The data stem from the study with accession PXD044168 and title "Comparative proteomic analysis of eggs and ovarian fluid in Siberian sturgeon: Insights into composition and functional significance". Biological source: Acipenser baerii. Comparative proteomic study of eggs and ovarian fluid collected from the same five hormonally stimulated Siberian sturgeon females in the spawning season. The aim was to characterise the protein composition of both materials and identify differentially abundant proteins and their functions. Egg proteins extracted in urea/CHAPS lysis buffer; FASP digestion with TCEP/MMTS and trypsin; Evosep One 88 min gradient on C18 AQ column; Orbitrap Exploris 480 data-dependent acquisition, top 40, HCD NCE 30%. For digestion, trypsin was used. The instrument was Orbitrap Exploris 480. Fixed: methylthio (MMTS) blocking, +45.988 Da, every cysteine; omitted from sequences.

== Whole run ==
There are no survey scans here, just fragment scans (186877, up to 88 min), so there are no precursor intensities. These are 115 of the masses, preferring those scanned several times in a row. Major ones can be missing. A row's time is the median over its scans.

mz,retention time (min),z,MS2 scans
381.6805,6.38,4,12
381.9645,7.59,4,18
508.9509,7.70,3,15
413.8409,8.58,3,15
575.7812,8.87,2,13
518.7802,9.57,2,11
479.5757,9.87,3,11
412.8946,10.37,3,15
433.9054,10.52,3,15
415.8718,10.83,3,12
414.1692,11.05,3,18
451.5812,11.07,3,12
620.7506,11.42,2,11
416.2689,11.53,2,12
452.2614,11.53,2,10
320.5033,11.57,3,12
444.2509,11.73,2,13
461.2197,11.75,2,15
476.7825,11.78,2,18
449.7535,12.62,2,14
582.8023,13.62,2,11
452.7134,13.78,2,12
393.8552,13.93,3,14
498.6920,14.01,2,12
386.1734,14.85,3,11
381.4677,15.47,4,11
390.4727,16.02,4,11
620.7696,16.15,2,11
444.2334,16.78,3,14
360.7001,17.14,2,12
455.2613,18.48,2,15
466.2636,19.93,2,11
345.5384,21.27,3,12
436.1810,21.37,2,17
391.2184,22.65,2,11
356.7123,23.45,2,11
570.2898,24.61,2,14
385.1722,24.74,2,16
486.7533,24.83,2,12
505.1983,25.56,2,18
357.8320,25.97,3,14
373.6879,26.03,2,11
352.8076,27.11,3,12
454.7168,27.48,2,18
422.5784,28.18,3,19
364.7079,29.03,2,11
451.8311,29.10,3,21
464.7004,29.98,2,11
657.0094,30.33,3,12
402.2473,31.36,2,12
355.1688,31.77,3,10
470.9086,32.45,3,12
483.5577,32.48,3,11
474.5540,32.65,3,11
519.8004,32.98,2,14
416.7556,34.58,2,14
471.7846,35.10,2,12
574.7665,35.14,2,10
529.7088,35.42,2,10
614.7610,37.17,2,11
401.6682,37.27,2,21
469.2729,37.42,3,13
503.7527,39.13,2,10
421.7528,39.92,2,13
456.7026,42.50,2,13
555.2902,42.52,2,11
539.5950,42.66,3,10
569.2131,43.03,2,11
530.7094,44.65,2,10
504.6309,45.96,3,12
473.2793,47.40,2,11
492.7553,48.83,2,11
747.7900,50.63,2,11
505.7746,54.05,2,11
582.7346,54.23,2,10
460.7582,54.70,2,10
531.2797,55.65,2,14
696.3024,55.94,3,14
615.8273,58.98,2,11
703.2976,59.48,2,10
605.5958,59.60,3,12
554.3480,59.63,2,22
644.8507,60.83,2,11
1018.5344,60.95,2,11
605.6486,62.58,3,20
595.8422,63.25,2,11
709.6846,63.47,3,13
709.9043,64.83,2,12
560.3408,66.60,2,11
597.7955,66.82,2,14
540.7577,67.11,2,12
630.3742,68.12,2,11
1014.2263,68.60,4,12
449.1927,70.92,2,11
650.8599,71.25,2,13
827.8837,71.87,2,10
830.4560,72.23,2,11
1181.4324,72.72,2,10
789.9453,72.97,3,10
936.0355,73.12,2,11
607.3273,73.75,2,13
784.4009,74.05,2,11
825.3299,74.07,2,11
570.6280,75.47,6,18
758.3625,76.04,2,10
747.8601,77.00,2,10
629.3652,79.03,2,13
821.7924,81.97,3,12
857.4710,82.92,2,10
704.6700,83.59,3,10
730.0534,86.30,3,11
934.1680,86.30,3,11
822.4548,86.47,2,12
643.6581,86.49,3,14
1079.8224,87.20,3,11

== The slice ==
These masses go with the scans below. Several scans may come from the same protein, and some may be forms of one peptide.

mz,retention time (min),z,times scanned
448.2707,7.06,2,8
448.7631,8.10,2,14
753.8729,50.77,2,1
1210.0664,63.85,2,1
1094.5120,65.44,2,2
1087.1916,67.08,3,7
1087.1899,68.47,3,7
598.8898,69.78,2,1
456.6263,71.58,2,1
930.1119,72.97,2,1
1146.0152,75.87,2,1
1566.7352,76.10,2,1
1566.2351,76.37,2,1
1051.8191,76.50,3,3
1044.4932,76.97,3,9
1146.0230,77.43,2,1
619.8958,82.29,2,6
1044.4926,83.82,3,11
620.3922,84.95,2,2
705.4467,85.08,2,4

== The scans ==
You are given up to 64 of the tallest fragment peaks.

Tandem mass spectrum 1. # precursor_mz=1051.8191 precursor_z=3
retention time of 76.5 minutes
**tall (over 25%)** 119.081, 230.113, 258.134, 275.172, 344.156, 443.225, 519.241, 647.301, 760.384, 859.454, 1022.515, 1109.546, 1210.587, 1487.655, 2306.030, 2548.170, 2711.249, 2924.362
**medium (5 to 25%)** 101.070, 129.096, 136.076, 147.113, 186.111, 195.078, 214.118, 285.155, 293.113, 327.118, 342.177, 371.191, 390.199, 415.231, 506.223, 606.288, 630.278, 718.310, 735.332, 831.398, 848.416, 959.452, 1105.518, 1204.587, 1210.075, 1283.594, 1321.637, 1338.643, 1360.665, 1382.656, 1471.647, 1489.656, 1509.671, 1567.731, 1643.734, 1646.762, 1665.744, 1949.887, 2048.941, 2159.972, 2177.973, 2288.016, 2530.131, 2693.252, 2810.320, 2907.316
Peptide matches: no confident match

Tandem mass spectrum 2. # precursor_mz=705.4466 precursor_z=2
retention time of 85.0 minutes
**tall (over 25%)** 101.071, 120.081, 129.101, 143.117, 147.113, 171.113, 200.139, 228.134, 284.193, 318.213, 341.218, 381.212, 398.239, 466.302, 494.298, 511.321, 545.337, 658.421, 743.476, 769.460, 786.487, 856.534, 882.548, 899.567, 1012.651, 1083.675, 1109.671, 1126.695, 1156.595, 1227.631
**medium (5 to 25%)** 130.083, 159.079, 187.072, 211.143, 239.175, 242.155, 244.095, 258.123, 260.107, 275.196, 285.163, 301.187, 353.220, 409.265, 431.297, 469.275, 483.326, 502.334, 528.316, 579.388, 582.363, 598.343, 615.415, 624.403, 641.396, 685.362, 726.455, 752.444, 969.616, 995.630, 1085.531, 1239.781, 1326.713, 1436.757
Peptide matches:
#1 GILNLLQLNIK[+43.0058]K | 90%
From: Vitellogenin (EOD39_12989, A0A662YPP2, Acipenser ruthenus)
Marked peaks: 899.567 -> y7, 143.117 -> a2, 228.134 -> LN internal, 786.487 -> y6, 171.113 -> b2, 769.460 -> y6-NH3, 1126.695 -> y9, 658.421 -> y5, 545.337 -> y4, 398.239 -> b4, 341.218 -> ILN internal, 882.548 -> y7-NH3, 1012.651 -> y8, 147.113 -> y1, 101.071 -> immonium Q, 318.213 -> y2, 511.321 -> b5, 284.193 -> b3, 200.139 -> LN-CO internal, 129.101 -> y1-H2O, 494.298 -> b5-NH3, 381.212 -> b4-NH3, 1109.671 -> y9-NH3, 483.326 -> a5, 469.275 -> NLLQ internal, 995.630 -> y8-NH3, 1239.781 -> y10, 431.297 -> y3, 641.396 -> y5-NH3, 301.187 -> y2-NH3, 624.403 -> b6, 528.316 -> y4-NH3

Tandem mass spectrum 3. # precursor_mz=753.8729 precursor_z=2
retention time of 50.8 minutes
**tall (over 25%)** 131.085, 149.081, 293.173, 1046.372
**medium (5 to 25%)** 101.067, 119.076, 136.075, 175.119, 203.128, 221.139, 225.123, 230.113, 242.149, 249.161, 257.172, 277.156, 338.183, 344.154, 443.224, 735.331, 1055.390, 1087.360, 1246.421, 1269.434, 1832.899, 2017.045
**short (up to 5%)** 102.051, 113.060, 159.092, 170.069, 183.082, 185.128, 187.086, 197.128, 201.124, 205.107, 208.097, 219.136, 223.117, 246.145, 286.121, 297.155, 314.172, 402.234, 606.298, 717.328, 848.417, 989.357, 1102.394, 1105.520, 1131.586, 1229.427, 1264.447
Peptide matches:
#1 TQNVYELQEVGVQ | 90%
From: Vitellogenin (EOD39_12989, A0A662YPP2, Acipenser ruthenus)
Marked peaks: 136.075 -> immonium Y, 230.113 -> b2, 443.224 -> b4, 735.331 -> b6, 344.154 -> b3, 246.145 -> y2, 1105.520 -> b9, 848.417 -> b7, 717.328 -> b6-H2O, 606.298 -> b5, 402.234 -> y4

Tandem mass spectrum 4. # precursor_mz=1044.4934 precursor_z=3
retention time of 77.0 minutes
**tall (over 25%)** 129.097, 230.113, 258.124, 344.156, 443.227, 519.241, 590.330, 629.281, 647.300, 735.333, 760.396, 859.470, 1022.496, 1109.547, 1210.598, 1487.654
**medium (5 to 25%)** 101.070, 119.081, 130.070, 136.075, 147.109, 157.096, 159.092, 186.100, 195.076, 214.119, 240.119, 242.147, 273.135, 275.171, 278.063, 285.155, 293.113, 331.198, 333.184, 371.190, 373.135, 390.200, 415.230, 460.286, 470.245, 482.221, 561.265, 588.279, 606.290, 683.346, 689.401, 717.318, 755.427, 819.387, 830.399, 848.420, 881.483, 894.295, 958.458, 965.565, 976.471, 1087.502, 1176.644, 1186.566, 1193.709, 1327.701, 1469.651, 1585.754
Relative to scan 3, this peptide measures about 1624.73 Da heavier. Shared peaks include that scan's b2, b3, b4, b5, b6 and b7.
Peptide matches:
#1 TQNVYELQEVGVQGVCQTSYVIQEDQK | 99%
From: Vitellogenin (EOD39_12989, A0A662YPP2, Acipenser ruthenus)
Marked peaks: 760.396 -> y6, 647.300 -> y5, 1109.547 -> y9, 230.113 -> b2, 1487.654 -> y12, 1210.598 -> y10, 443.227 -> b4, 344.156 -> b3, 519.241 -> y4, 735.333 -> b6, 629.281 -> y5-H2O, 848.420 -> b7, 390.200 -> y3, 275.171 -> y2, 717.318 -> b6-H2O, 285.155 -> GVQ internal, 101.070 -> immonium Q, 371.190 -> ELQ internal, 278.063 -> CQ internal, 976.471 -> b8, 830.399 -> b7-H2O, 415.230 -> a4, 606.290 -> b5, 1087.502 -> b9-H2O, 958.458 -> b8-H2O, 136.075 -> immonium Y, 373.135 -> QED internal, 1186.566 -> b10-H2O, 1469.651 -> y12-H2O, 293.113 -> YE internal, 214.119 -> NV internal, 157.096 -> VG internal, 588.279 -> b5-H2O

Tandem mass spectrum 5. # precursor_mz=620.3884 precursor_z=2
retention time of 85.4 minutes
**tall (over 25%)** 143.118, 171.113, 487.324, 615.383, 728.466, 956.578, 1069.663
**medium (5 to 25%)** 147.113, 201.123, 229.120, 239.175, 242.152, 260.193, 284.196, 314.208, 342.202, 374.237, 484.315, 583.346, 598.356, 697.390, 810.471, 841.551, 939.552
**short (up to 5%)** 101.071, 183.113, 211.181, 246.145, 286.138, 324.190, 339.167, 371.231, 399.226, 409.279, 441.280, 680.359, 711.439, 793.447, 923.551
Compared with scan 2, this peptide measures about 170.12 Da lighter. Shared peaks include scan 2's b2, b3 and y1. Moved by the same mass: scan 2's y9 to 956.578 (y8 here), y10 to 1069.663 (y9 here).
Peptide matches:
#1 GILN[+0.9840]LLQLNIK | 99%
From: Vitellogenin (EOD39_12989, A0A662YPP2, Acipenser ruthenus)
Marked peaks: 956.578 -> y8, 143.118 -> a2, 728.466 -> y6, 1069.663 -> y9, 171.113 -> b2, 615.383 -> y5, 487.324 -> y4, 841.551 -> y7, 374.237 -> y3, 229.120 -> LN[+0.9840] internal, 242.152 -> LQ internal, 598.356 -> y5-NH3, 342.202 -> ILN[+0.9840] internal, 147.113 -> y1, 939.552 -> y8-NH3, 201.123 -> LN[+0.9840]-CO internal, 284.196 -> b3, 711.439 -> y6-NH3, 399.226 -> b4, 371.231 -> a4, 101.071 -> immonium Q

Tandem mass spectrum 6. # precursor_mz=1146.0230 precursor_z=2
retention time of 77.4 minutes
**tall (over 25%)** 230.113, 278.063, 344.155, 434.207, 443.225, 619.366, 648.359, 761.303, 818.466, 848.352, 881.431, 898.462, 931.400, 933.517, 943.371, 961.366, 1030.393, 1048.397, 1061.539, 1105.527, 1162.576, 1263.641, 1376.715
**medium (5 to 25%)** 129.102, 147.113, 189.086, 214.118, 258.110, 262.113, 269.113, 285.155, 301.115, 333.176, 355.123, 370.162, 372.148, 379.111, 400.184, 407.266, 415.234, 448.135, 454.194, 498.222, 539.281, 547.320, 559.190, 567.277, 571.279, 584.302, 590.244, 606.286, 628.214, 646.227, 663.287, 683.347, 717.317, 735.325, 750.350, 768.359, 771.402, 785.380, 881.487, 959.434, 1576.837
Relative to scan 3, the neutral mass is about 784.30 Da heavier. The peaks in common include that scan's b2, b3, b4, b5, b6 and b9.
Peptide matches:
#1 TQNVYELQEVGVQGVCQTSY | 90%
From: Vitellogenin (EOD39_12989, A0A662YPP2, Acipenser ruthenus)
Marked peaks: 230.113 -> b2, 443.225 -> b4, 344.155 -> b3, 1105.527 -> b9, 717.317 -> b6-H2O, 370.162 -> y3, 959.434 -> b8-NH3, 735.325 -> b6, 606.286 -> b5, 269.113 -> y2, 498.222 -> y4

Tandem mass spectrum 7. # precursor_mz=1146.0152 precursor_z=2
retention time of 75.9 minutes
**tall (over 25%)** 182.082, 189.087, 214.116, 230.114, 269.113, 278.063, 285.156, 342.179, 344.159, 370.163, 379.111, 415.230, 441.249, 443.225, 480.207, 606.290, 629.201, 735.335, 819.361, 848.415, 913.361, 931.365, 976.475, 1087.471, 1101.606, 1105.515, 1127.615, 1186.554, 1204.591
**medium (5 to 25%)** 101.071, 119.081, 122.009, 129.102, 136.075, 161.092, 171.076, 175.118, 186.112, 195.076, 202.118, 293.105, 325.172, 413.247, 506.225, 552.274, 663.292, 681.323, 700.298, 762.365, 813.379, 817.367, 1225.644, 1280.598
The same precursor as scan 6, but 2 min earlier. The peaks in common include that scan's b2, b3, b4, b5, b6, b9, y2 and y3.
Peptide matches:
#1 TQNVYELQEVGVQGVCQTSY | 99%
From: Vitellogenin (EOD39_12989, A0A662YPP2, Acipenser ruthenus)
Marked peaks: 230.114 -> b2, 443.225 -> b4, 344.159 -> b3, 278.063 -> CQ internal, 1105.515 -> b9, 735.335 -> b6, 848.415 -> b7, 342.179 -> QNV internal, 931.365 -> y8, 1087.471 -> y10, 370.163 -> y3, 285.156 -> GVQ internal, 606.290 -> b5, 976.475 -> b8, 379.111 -> CQT internal, 629.201 -> y5-H2O, 189.087 -> TS internal, 1204.591 -> b10, 415.230 -> a4, 269.113 -> y2, 913.361 -> y8-H2O, 480.207 -> y4-H2O, 182.082 -> y1, 101.071 -> immonium Q, 136.075 -> immonium Y, 506.225 -> NVYE internal, 171.076 -> TS-H2O internal, 202.118 -> a2, 161.092 -> TS-CO internal

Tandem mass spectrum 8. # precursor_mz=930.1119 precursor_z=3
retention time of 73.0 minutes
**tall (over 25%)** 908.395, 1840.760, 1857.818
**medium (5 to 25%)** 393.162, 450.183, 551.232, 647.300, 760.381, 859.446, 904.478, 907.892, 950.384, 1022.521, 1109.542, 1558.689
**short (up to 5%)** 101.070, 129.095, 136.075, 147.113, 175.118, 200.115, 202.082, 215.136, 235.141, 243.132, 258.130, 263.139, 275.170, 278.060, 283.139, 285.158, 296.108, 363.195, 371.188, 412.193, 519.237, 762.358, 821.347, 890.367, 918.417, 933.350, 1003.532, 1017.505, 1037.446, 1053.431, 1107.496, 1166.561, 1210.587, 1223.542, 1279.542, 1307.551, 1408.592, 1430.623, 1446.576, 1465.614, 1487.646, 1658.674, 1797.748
Relative to scan 4, the neutral mass is about 343.14 Da lighter. The peaks in common include scan 4's y2, y4, y5, y6, y9, y10 and y12. Shifted by that mass: that scan's b5 to 263.139 (b2 here).
Peptide matches:
#1 VYELQEVGVQGVCQTSYVIQEDQK | 99%
From: Vitellogenin (EOD39_12989, A0A662YPP2, Acipenser ruthenus)
Marked peaks: 760.381 -> y6, 859.446 -> y7, 1109.542 -> y9, 1022.521 -> y8, 647.300 -> y5, 1210.587 -> y10, 235.141 -> a2, 136.075 -> immonium Y, 263.139 -> b2, 1487.646 -> y12, 147.113 -> y1, 762.358 -> b6, 519.237 -> y4, 101.070 -> immonium Q, 275.170 -> y2

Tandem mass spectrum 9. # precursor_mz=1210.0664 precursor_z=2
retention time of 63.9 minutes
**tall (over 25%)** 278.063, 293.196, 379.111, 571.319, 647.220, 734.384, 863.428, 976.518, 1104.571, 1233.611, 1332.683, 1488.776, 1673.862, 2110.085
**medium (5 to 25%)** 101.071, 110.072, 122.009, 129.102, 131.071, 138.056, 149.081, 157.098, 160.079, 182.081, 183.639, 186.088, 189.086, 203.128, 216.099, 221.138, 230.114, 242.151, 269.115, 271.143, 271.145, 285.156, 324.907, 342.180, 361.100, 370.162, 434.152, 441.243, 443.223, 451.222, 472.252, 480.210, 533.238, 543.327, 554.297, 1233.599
Relative to scan 6, the neutral mass is about 128.09 Da heavier. Shared peaks include scan 6's y2 and y3. Moved by the same mass: that scan's b3 to 472.252 (b4 here), b4 to 571.319 (b5 here), b5 to 734.384 (b6 here), b6 to 863.428 (b7 here), b9 to 1233.611 (b10 here).
Peptide matches:
#1 KTQNVYELQEVGVQGVCQTSY | 99%
From: Vitellogenin (EOD39_12989, A0A662YPP2, Acipenser ruthenus)
Marked peaks: 1332.683 -> b11, 1233.611 -> b10, 976.518 -> b8, 863.428 -> b7, 1104.571 -> b9, 1488.776 -> b13, 278.063 -> CQ internal, 571.319 -> b5, 734.384 -> b6, 1673.862 -> b15, 379.111 -> CQT internal, 647.220 -> y5, 370.162 -> y3, 285.156 -> GVQ internal, 554.297 -> b5-NH3, 230.114 -> TQ internal, 342.180 -> QNV internal, 480.210 -> y4-H2O, 182.081 -> y1, 361.100 -> CQT-H2O internal, 129.102 -> VG-CO internal, 434.152 -> QGVC internal, 269.115 -> y2, 189.086 -> TS internal, 472.252 -> b4, 543.327 -> a5, 101.071 -> immonium Q, 186.088 -> QG internal, 242.151 -> LQ internal, 443.223 -> TQNV internal, 157.098 -> VG internal

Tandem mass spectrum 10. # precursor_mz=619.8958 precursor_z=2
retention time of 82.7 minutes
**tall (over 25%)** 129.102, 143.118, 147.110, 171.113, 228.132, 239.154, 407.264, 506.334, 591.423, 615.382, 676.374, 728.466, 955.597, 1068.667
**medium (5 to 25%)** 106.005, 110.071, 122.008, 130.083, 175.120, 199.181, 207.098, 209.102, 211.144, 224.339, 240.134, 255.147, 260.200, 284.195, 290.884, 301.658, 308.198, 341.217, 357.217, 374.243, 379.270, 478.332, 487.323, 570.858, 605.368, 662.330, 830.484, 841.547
Compared with scan 5, this peptide measures about 0.99 Da lighter. The peaks in common include that scan's b2, b3, y3, y4, y5, y6 and y7. Shifted by that mass: that scan's y8 to 955.597, y9 to 1068.667.
Peptide matches:
#1 GILNLLQLNIK | 99%
From: Vitellogenin (EOD39_12989, A0A662YPP2, Acipenser ruthenus)
Marked peaks: 143.118 -> a2, 728.466 -> y6, 955.597 -> y8, 228.132 -> LN internal, 1068.667 -> y9, 171.113 -> b2, 615.382 -> y5, 129.102 -> y1-H2O, 374.243 -> y3, 487.323 -> y4, 308.198 -> y5++, 284.195 -> b3, 841.547 -> y7, 260.200 -> y2, 341.217 -> ILN internal, 357.217 -> y3-NH3

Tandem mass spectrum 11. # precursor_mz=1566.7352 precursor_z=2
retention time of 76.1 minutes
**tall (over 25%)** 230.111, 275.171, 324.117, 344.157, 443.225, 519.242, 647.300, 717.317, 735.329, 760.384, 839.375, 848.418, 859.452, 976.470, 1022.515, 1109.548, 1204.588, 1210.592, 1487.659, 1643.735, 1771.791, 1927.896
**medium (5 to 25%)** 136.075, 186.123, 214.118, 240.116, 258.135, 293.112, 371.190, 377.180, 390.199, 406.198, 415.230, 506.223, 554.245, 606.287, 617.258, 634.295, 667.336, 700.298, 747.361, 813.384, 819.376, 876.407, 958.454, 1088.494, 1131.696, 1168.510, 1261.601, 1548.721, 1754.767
Peptide matches:
#1 TQNVYELQEVGVQGVCQTSYVIQEDQK with an M+1 precursor | 99%
From: Vitellogenin (EOD39_12989, A0A662YPP2, Acipenser ruthenus)
Marked peaks: 760.384 -> y6, 647.300 -> y5, 1487.659 -> y12, 859.452 -> y7, 1643.735 -> y14, 1109.548 -> y9, 443.225 -> b4, 1927.896 -> y17, 230.111 -> b2, 735.329 -> b6, 848.418 -> b7, 344.157 -> b3, 519.242 -> y4, 1210.592 -> y10, 1022.515 -> y8, 717.317 -> b6-H2O, 275.171 -> y2, 976.470 -> b8, 1771.791 -> y15, 1204.588 -> b10, 606.287 -> b5, 1754.767 -> y15-NH3, 1088.494 -> b9-NH3, 390.199 -> y3, 958.454 -> b8-H2O, 415.230 -> a4, 506.223 -> NVYE internal, 1261.601 -> b11, 377.180 -> NVY internal, 186.123 -> NV-CO internal, 214.118 -> NV internal, 293.112 -> YE internal, 136.075 -> immonium Y, 406.198 -> YEL internal, 371.190 -> ELQ internal

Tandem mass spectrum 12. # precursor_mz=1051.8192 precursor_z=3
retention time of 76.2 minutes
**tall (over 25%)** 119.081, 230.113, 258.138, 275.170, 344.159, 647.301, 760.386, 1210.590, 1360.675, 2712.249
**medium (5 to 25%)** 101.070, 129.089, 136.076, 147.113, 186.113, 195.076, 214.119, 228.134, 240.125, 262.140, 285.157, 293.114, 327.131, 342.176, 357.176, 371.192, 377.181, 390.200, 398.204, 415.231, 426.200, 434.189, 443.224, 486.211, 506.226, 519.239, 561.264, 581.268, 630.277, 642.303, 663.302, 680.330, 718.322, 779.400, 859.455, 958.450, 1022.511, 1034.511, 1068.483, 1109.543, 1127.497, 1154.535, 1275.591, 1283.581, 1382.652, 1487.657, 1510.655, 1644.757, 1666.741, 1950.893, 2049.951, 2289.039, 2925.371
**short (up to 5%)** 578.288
Compared with scan 4, the neutral mass is about 21.98 Da heavier. Recurring here: scan 4's y2, y3, y4, y5, y6, y9, y10 and y12.
Peptide matches:
#1 TQNVYELQEVGVQGVCQTSYVIQEDQK plus a sodium ion in place of a proton (+21.982 Da), site not determined | 90%
From: Vitellogenin (EOD39_12989, A0A662YPP2, Acipenser ruthenus)
Marked peaks: 230.113 -> b2, 344.159 -> b3, 760.386 -> y6, 647.301 -> y5, 1210.590 -> y10, 275.170 -> y2, 443.224 -> b4, 519.239 -> y4, 630.277 -> y5-NH3, 1109.543 -> y9, 859.455 -> y7, 390.200 -> y3, 1487.657 -> y12, 101.070 -> immonium Q, 1022.511 -> y8, 415.231 -> a4, 214.119 -> NV internal, 136.076 -> immonium Y, 147.113 -> y1, 371.192 -> LQE internal, 1283.581 -> b11, 1382.652 -> b12, 327.131 -> b3-NH3, 357.176 -> QEV internal, 426.200 -> b4-NH3, 285.157 -> GVQ internal, 1127.497 -> b9, 228.134 -> VQ internal, 342.176 -> QNV internal, 377.181 -> NVY internal

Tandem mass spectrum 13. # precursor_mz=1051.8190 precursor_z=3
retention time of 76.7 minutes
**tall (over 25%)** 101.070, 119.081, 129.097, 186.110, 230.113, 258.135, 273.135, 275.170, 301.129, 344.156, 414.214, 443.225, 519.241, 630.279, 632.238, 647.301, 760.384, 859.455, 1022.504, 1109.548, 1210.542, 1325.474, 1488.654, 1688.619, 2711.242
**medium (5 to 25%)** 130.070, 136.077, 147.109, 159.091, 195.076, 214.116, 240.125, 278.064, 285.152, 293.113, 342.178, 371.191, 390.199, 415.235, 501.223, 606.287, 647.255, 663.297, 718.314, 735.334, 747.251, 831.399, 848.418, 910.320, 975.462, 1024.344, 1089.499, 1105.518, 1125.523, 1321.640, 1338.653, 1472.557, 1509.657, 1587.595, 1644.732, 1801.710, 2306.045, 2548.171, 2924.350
The same precursor as scan 12 and at about the same time. A modification may sit on another residue here, which would move the fragments between the two sites. The peaks in common include scan 12's b4, y2, y3, y4, y5, y6, y7 and y9.
Peptide matches:
#1 TQNVYELQEVGVQGVCQTSYVIQEDQK plus a sodium ion in place of a proton (+21.982 Da), site not determined | 90%
From: Vitellogenin (EOD39_12989, A0A662YPP2, Acipenser ruthenus)
Marked peaks: 230.113 -> b2, 760.384 -> y6, 344.156 -> b3, 647.301 -> y5, 1109.548 -> y9, 443.225 -> b4, 859.455 -> y7, 2711.242 -> y23, 630.279 -> y5-NH3, 519.241 -> y4, 275.170 -> y2, 101.070 -> immonium Q, 390.199 -> y3, 735.334 -> b6, 136.077 -> immonium Y, 848.418 -> b7, 1338.653 -> y11, 293.113 -> YE internal, 1089.499 -> y19++, 342.178 -> QNV internal, 2548.171 -> y22, 278.064 -> CQ internal, 2306.045 -> y20, 371.191 -> ELQ internal, 606.287 -> b5, 2924.350 -> y25, 831.399 -> b7-NH3, 1321.640 -> y11-NH3

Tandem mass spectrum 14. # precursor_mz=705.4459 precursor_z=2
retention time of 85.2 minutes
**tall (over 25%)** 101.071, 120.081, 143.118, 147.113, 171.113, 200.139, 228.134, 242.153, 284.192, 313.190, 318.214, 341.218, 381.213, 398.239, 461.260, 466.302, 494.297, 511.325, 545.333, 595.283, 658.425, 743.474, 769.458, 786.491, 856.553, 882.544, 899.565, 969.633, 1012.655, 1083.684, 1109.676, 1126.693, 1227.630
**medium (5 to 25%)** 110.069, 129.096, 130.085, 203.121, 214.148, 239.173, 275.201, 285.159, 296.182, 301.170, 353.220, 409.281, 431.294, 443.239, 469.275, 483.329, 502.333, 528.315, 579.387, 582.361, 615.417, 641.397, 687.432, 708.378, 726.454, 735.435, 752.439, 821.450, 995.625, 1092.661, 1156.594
Same precursor as scan 2 and at about the same time. The peaks in common include scan 2's y2, y3, y4, y5, y6, y7, y8 and y9.
Peptide matches:
#1 GILNLLQLNIK[+43.0058]K | 90%
From: Vitellogenin (EOD39_12989, A0A662YPP2, Acipenser ruthenus)
Marked peaks: 143.118 -> a2, 228.134 -> LN internal, 899.565 -> y7, 786.491 -> y6, 171.113 -> b2, 769.458 -> y6-NH3, 658.425 -> y5, 882.544 -> y7-NH3, 341.218 -> ILN internal, 318.214 -> y2, 545.333 -> y4, 1126.693 -> y9, 398.239 -> b4, 200.139 -> LN-CO internal, 284.192 -> b3, 381.213 -> b4-NH3, 511.325 -> b5, 1012.655 -> y8, 147.113 -> y1, 494.297 -> b5-NH3, 1109.676 -> y9-NH3, 101.071 -> immonium Q, 528.315 -> y4-NH3, 641.397 -> y5-NH3, 483.329 -> a5, 995.625 -> y8-NH3, 469.275 -> NLLQ internal, 431.294 -> y3, 735.435 -> b7-NH3, 130.085 -> y1-NH3, 1092.661 -> b10

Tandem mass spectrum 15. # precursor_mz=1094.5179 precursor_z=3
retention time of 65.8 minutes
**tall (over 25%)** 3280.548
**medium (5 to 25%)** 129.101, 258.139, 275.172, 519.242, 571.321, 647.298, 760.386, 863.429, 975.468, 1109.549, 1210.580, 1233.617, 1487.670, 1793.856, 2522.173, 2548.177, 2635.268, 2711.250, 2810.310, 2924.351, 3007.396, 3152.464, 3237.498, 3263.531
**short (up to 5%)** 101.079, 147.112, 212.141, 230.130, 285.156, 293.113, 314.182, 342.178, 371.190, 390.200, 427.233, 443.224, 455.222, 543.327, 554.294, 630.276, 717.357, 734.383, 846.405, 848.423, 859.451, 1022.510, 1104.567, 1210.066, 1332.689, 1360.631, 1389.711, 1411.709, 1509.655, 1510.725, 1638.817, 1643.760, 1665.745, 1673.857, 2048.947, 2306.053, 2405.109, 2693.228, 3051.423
Peptide matches: none found

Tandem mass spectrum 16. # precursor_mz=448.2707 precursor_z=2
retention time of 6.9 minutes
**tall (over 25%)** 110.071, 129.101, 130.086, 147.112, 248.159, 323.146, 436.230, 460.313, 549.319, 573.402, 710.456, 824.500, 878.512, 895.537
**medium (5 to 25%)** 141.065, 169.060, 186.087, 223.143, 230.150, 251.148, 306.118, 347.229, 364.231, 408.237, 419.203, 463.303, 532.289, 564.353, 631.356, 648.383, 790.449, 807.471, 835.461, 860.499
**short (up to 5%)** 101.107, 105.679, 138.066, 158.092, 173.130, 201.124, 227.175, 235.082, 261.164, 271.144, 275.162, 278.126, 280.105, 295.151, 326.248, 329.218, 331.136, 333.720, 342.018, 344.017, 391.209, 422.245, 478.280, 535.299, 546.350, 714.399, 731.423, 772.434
Peptide matches:
#1 ANHIIVTK | 99%
From: Vitellogenin (EOD39_12989, A0A662YPP2, Acipenser ruthenus)
Marked peaks: 710.456 -> y6, 895.537 -> precursor, 248.159 -> y2, 147.112 -> y1, 323.146 -> b3, 129.101 -> y1-H2O, 573.402 -> y5, 436.230 -> b4, 549.319 -> b5, 130.086 -> y1-NH3, 110.071 -> immonium H, 824.500 -> y7, 460.313 -> y4, 347.229 -> y3, 648.383 -> b6, 306.118 -> b3-NH3, 230.150 -> y2-H2O, 532.289 -> b5-NH3, 419.203 -> b4-NH3, 169.060 -> b2-NH3, 807.471 -> y7-NH3, 631.356 -> b6-NH3, 186.087 -> b2, 463.303 -> HIIV internal, 408.237 -> a4, 158.092 -> a2, 227.175 -> II internal, 731.423 -> b7-H2O, 101.107 -> immonium K, 478.280 -> NHII internal, 295.151 -> a3, 201.124 -> VT internal, 329.218 -> y3-H2O, 173.130 -> VT-CO internal, 275.162 -> b5++

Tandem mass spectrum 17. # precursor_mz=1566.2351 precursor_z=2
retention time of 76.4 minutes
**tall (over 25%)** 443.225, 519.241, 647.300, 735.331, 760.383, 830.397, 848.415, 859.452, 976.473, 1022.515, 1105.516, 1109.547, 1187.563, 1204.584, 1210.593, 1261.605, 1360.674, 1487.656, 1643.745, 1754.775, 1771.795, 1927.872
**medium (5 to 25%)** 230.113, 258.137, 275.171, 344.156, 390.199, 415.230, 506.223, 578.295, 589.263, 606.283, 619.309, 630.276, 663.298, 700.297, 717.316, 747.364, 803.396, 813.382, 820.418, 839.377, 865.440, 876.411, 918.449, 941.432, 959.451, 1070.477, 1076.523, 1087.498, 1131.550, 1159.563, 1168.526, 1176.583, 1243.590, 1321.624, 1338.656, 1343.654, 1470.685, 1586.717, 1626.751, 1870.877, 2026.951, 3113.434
Same neutral mass as scan 4, in a different charge state. Recurring here: that scan's y2, y3, y4, y5, y6, y9, y10 and y12.
Peptide matches:
#1 TQNVYELQEVGVQGVCQTSYVIQEDQK | 99%
From: Vitellogenin (EOD39_12989, A0A662YPP2, Acipenser ruthenus)
Marked peaks: 760.383 -> y6, 647.300 -> y5, 1487.656 -> y12, 1105.516 -> b9, 1643.745 -> y14, 1927.872 -> y17, 1204.584 -> b10, 859.452 -> y7, 848.415 -> b7, 1109.547 -> y9, 1771.795 -> y15, 976.473 -> b8, 443.225 -> b4, 735.331 -> b6, 519.241 -> y4, 1210.593 -> y10, 1360.674 -> b12, 1187.563 -> b10-NH3, 1022.515 -> y8, 1261.605 -> b11, 830.397 -> b7-H2O, 1754.775 -> y15-NH3, 1087.498 -> b9-H2O, 606.283 -> b5, 344.156 -> b3, 630.276 -> y5-NH3, 717.316 -> b6-H2O, 959.451 -> b8-NH3, 390.199 -> y3, 275.171 -> y2, 230.113 -> b2, 2026.951 -> y18, 1338.656 -> y11, 415.230 -> a4, 1586.717 -> y13, 1343.654 -> b12-NH3, 1870.877 -> y16, 1243.590 -> b11-H2O, 589.263 -> b5-NH3, 506.223 -> NVYE internal, 820.418 -> a7, 578.295 -> a5, 1176.583 -> a10, 1321.624 -> y11-NH3

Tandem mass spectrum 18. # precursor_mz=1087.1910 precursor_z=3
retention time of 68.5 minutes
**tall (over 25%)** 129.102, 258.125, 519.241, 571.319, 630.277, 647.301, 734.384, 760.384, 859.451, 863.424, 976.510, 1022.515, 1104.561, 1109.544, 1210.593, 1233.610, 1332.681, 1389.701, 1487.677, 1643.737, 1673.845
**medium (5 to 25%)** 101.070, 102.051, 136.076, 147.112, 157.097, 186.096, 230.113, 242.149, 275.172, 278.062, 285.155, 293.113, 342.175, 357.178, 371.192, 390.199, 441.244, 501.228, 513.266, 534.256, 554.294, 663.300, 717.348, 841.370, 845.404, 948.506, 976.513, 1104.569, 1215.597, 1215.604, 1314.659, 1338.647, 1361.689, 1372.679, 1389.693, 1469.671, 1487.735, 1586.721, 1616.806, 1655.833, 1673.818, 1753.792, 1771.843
Compared with scan 4, this peptide measures about 128.09 Da heavier. Shared peaks include scan 4's y2, y3, y4, y5, y6, y9 and y10. Shifted by that mass: scan 4's b4 to 571.319 (b5 here), b5 to 734.384 (b6 here), b6 to 863.424 (b7 here), b7 to 976.510 (b8 here), b8 to 1104.569 (b9 here).
Peptide matches:
#1 KTQNVYELQEVGVQGVCQTSYVIQEDQK | 99%
From: Vitellogenin (EOD39_12989, A0A662YPP2, Acipenser ruthenus)
Marked peaks: 1233.610 -> b10, 760.384 -> y6, 647.301 -> y5, 1332.681 -> b11, 1109.544 -> y9, 1210.593 -> y10, 863.424 -> b7, 976.510 -> b8, 859.451 -> y7, 1022.515 -> y8, 1643.737 -> y14, 1673.845 -> b15, 519.241 -> y4, 1389.701 -> b12, 571.319 -> b5, 129.102 -> y1-H2O, 630.277 -> y5-NH3, 734.384 -> b6, 275.172 -> y2, 101.070 -> immonium Q, 285.155 -> GVQ internal, 1338.647 -> y11, 390.199 -> y3, 1104.569 -> b9, 242.149 -> LQ internal, 342.175 -> QNV internal, 1753.792 -> y15-H2O, 136.076 -> immonium Y, 278.062 -> CQ internal, 1586.721 -> y13, 1655.833 -> b15-H2O, 371.192 -> ELQ internal, 1314.659 -> b11-H2O, 554.294 -> b5-NH3, 157.097 -> VG internal, 293.113 -> YE internal, 1215.597 -> b10-H2O, 147.112 -> y1, 501.228 -> y4-H2O, 1372.679 -> b12-NH3, 230.113 -> TQ internal, 534.256 -> YELQ internal, 357.178 -> QEV internal

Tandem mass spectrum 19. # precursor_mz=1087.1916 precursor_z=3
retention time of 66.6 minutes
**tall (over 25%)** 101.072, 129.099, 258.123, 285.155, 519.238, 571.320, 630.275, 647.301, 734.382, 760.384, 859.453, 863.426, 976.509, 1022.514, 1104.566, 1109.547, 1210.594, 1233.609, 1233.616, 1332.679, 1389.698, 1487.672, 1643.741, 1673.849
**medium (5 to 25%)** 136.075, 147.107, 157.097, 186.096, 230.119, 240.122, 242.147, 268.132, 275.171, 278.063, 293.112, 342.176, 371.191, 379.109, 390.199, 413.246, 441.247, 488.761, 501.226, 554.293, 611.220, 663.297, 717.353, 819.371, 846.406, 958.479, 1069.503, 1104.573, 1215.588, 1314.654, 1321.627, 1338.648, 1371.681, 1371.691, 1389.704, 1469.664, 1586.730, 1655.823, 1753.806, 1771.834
Same precursor as scan 18, but 2 min earlier. Shared peaks include scan 18's y6, y7, y8, y9, y10, y11, y13 and y14.
Peptide matches:
#1 KTQNVYELQEVGVQGVCQTSYVIQEDQK | 99%
From: Vitellogenin (EOD39_12989, A0A662YPP2, Acipenser ruthenus)
Marked peaks: 760.384 -> y6, 647.301 -> y5, 863.426 -> b7, 1233.609 -> b10, 1109.547 -> y9, 976.509 -> b8, 1210.594 -> y10, 859.453 -> y7, 1332.679 -> b11, 1104.566 -> b9, 1022.514 -> y8, 571.320 -> b5, 519.238 -> y4, 1673.849 -> b15, 630.275 -> y5-NH3, 1643.741 -> y14, 734.382 -> b6, 285.155 -> GVQ internal, 101.072 -> immonium Q, 390.199 -> y3, 275.171 -> y2, 1389.704 -> b12, 1069.503 -> y19-H2O++, 136.075 -> immonium Y, 1338.648 -> y11, 371.191 -> ELQ internal, 278.063 -> CQ internal, 554.293 -> b5-NH3, 1321.627 -> y11-NH3, 342.176 -> QNV internal, 157.097 -> VG internal, 293.112 -> YE internal, 501.226 -> y4-H2O, 846.406 -> b7-NH3, 488.761 -> b8++, 717.353 -> b6-NH3, 1586.730 -> y13, 379.109 -> CQT internal, 1371.691 -> b12-H2O

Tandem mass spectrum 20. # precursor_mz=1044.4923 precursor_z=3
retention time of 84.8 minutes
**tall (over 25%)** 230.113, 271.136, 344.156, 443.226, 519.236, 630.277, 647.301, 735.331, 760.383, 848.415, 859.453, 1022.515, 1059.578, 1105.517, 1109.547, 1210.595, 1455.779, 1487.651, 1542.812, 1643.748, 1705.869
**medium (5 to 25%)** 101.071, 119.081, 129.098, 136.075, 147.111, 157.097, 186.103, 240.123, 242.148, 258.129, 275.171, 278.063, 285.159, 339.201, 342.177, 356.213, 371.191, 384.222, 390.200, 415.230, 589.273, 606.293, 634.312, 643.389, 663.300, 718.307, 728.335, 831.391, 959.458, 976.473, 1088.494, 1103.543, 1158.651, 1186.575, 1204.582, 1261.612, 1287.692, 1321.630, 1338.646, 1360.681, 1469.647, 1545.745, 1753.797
The same neutral mass as scan 17, at another charge, but 8 min later. Recurring here: scan 17's y6, y7, y8, y9, y10, y11, y12 and y14.
Peptide matches:
#1 TQNVYELQEVGVQGVCQTSYVIQEDQK | 99%
From: Vitellogenin (EOD39_12989, A0A662YPP2, Acipenser ruthenus)
Marked peaks: 760.383 -> y6, 1487.651 -> y12, 1109.547 -> y9, 647.301 -> y5, 1210.595 -> y10, 859.453 -> y7, 1022.515 -> y8, 230.113 -> b2, 443.226 -> b4, 1105.517 -> b9, 344.156 -> b3, 1643.748 -> y14, 630.277 -> y5-NH3, 519.236 -> y4, 735.331 -> b6, 848.415 -> b7, 390.200 -> y3, 1204.582 -> b10, 976.473 -> b8, 101.071 -> immonium Q, 275.171 -> y2, 1261.612 -> b11, 1338.646 -> y11, 831.391 -> b7-NH3, 342.177 -> QNV internal, 718.307 -> b6-NH3, 606.293 -> b5, 415.230 -> a4, 278.063 -> CQ internal, 1753.797 -> y15-H2O, 1469.647 -> y12-H2O, 1321.630 -> y11-NH3, 157.097 -> VG internal, 959.458 -> b8-NH3, 384.222 -> VGVQ internal, 1088.494 -> b9-NH3, 147.111 -> y1, 1186.575 -> b10-H2O, 136.075 -> immonium Y, 371.191 -> ELQ internal, 1360.681 -> b12, 242.148 -> LQ internal, 1545.745 -> b14

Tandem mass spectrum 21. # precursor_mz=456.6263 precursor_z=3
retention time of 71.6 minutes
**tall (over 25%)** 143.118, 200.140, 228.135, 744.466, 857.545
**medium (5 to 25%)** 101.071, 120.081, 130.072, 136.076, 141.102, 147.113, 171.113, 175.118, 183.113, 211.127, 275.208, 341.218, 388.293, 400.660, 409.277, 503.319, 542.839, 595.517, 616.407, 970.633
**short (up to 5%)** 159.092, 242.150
Relative to scan 14, this peptide measures about 42.02 Da lighter. Recurring here: scan 14's b2 and y1. Shifted by that mass: that scan's y4 to 503.319, y5 to 616.407, y6 to 744.466, y7 to 857.545, y8 to 970.633.
Peptide matches:
#1 GILNLLQLN[+0.9840]IKK | 99%
From: Vitellogenin (EOD39_12989, A0A662YPP2, Acipenser ruthenus)
Marked peaks: 143.118 -> a2, 228.135 -> LN internal, 857.545 -> y7, 744.466 -> y6, 200.140 -> LN-CO internal, 970.633 -> y8, 388.293 -> y3, 341.218 -> ILN internal, 503.319 -> y4, 171.113 -> b2, 616.407 -> y5, 275.208 -> y2, 147.113 -> y1, 101.071 -> immonium Q, 542.839 -> y9++, 242.150 -> LQ internal

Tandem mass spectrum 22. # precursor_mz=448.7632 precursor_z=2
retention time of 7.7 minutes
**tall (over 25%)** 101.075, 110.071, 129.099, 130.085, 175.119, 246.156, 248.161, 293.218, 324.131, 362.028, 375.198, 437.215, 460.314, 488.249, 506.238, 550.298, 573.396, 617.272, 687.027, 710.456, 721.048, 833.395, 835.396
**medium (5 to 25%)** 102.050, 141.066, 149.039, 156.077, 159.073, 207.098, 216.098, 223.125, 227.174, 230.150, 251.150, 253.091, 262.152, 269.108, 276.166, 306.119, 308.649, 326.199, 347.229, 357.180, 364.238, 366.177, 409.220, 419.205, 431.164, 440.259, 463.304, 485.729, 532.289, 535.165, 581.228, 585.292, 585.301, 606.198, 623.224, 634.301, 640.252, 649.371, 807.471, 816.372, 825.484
Compared with scan 16, this peptide measures about 0.99 Da heavier. The peaks in common include that scan's y2, y3, y4, y5 and y6. Shifted by that mass: that scan's b3 to 324.131, b4 to 437.215, b5 to 550.298, b6 to 649.371, y7 to 825.484.
Peptide matches:
#1 AN[+0.9840]HIIVTK | 99%
From: Vitellogenin (EOD39_12989, A0A662YPP2, Acipenser ruthenus)
Marked peaks: 110.071 -> immonium H, 710.456 -> y6, 324.131 -> b3, 248.161 -> y2, 437.215 -> b4, 130.085 -> y1-NH3, 550.298 -> b5, 573.396 -> y5, 460.314 -> y4, 347.229 -> y3, 306.119 -> b3-H2O, 251.150 -> HI internal, 649.371 -> b6, 230.150 -> y2-H2O, 825.484 -> y7, 532.289 -> b5-H2O, 807.471 -> y7-H2O, 419.205 -> b4-H2O, 409.220 -> a4, 253.091 -> N[+0.9840]H internal, 364.238 -> HII internal, 463.304 -> HIIV internal, 227.174 -> II internal, 366.177 -> N[+0.9840]HI internal

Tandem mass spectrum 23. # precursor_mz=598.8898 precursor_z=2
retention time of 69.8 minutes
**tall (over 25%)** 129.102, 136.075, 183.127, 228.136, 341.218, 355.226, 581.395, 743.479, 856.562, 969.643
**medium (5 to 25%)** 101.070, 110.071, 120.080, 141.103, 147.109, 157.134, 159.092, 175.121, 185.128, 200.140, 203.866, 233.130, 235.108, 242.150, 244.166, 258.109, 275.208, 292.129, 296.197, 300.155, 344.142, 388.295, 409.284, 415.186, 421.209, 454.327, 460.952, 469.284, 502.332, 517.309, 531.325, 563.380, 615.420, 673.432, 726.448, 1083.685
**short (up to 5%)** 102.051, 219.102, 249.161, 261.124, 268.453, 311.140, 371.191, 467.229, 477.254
Peptide matches:
#1 LNLLQLNIKK | 99%
From: Vitellogenin (EOD39_12989, A0A662YPP2, Acipenser ruthenus)
Marked peaks: 228.136 -> b2, 856.562 -> y7, 969.643 -> y8, 743.479 -> y6, 341.218 -> b3, 129.102 -> y1-H2O, 726.448 -> y6-NH3, 615.420 -> y5, 1083.685 -> y9, 200.140 -> a2, 275.208 -> y2, 101.070 -> immonium Q, 502.332 -> y4, 242.150 -> LQ internal, 388.295 -> y3

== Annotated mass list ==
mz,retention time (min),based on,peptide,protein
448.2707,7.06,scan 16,ANHIIVTK,Vitellogenin (A0A662YPP2)
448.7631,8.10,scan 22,AN[+0.9840]HIIVTK,Vitellogenin (A0A662YPP2)
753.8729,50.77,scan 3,TQNVYELQEVGVQ,Vitellogenin (A0A662YPP2)
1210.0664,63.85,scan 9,KTQNVYELQEVGVQGVCQTSY,Vitellogenin (A0A662YPP2)
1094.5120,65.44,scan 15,unassigned,-
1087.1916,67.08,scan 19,KTQNVYELQEVGVQGVCQTSYVIQEDQK,Vitellogenin (A0A662YPP2)
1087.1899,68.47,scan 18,KTQNVYELQEVGVQGVCQTSYVIQEDQK,Vitellogenin (A0A662YPP2)
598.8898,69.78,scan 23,LNLLQLNIKK,Vitellogenin (A0A662YPP2)
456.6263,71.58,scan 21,GILNLLQLN[+0.9840]IKK,Vitellogenin (A0A662YPP2)
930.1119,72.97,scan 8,VYELQEVGVQGVCQTSYVIQEDQK,Vitellogenin (A0A662YPP2)
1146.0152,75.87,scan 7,TQNVYELQEVGVQGVCQTSY,Vitellogenin (A0A662YPP2)
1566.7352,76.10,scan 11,TQNVYELQEVGVQGVCQTSYVIQEDQK with an M+1 precursor,Vitellogenin (A0A662YPP2)
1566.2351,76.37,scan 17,TQNVYELQEVGVQGVCQTSYVIQEDQK,Vitellogenin (A0A662YPP2)
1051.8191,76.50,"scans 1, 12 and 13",TQNVYELQEVGVQGVCQTSYVIQEDQK with a sodium ion in place of a proton (+21.982 Da) (unlocalised),Vitellogenin (A0A662YPP2)
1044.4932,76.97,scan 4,TQNVYELQEVGVQGVCQTSYVIQEDQK,Vitellogenin (A0A662YPP2)
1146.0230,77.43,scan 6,TQNVYELQEVGVQGVCQTSY,Vitellogenin (A0A662YPP2)
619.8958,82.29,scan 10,GILNLLQLNIK,Vitellogenin (A0A662YPP2)
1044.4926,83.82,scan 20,TQNVYELQEVGVQGVCQTSYVIQEDQK,Vitellogenin (A0A662YPP2)
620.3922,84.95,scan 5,GILN[+0.9840]LLQLNIK,Vitellogenin (A0A662YPP2)
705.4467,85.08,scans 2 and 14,GILNLLQLNIK[+43.0058]K,Vitellogenin (A0A662YPP2)

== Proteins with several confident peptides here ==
- Scans 2, 3, 4, 5, 6, 7, 8, 9, 10, 11, 12, 13, 14, 16, 17, 18, 19, 20, 21, 22 and 23: 10 peptides of Vitellogenin (EOD39_12989, A0A662YPP2, Acipenser ruthenus). These scans cover residues 131-177 of its 1635 residues.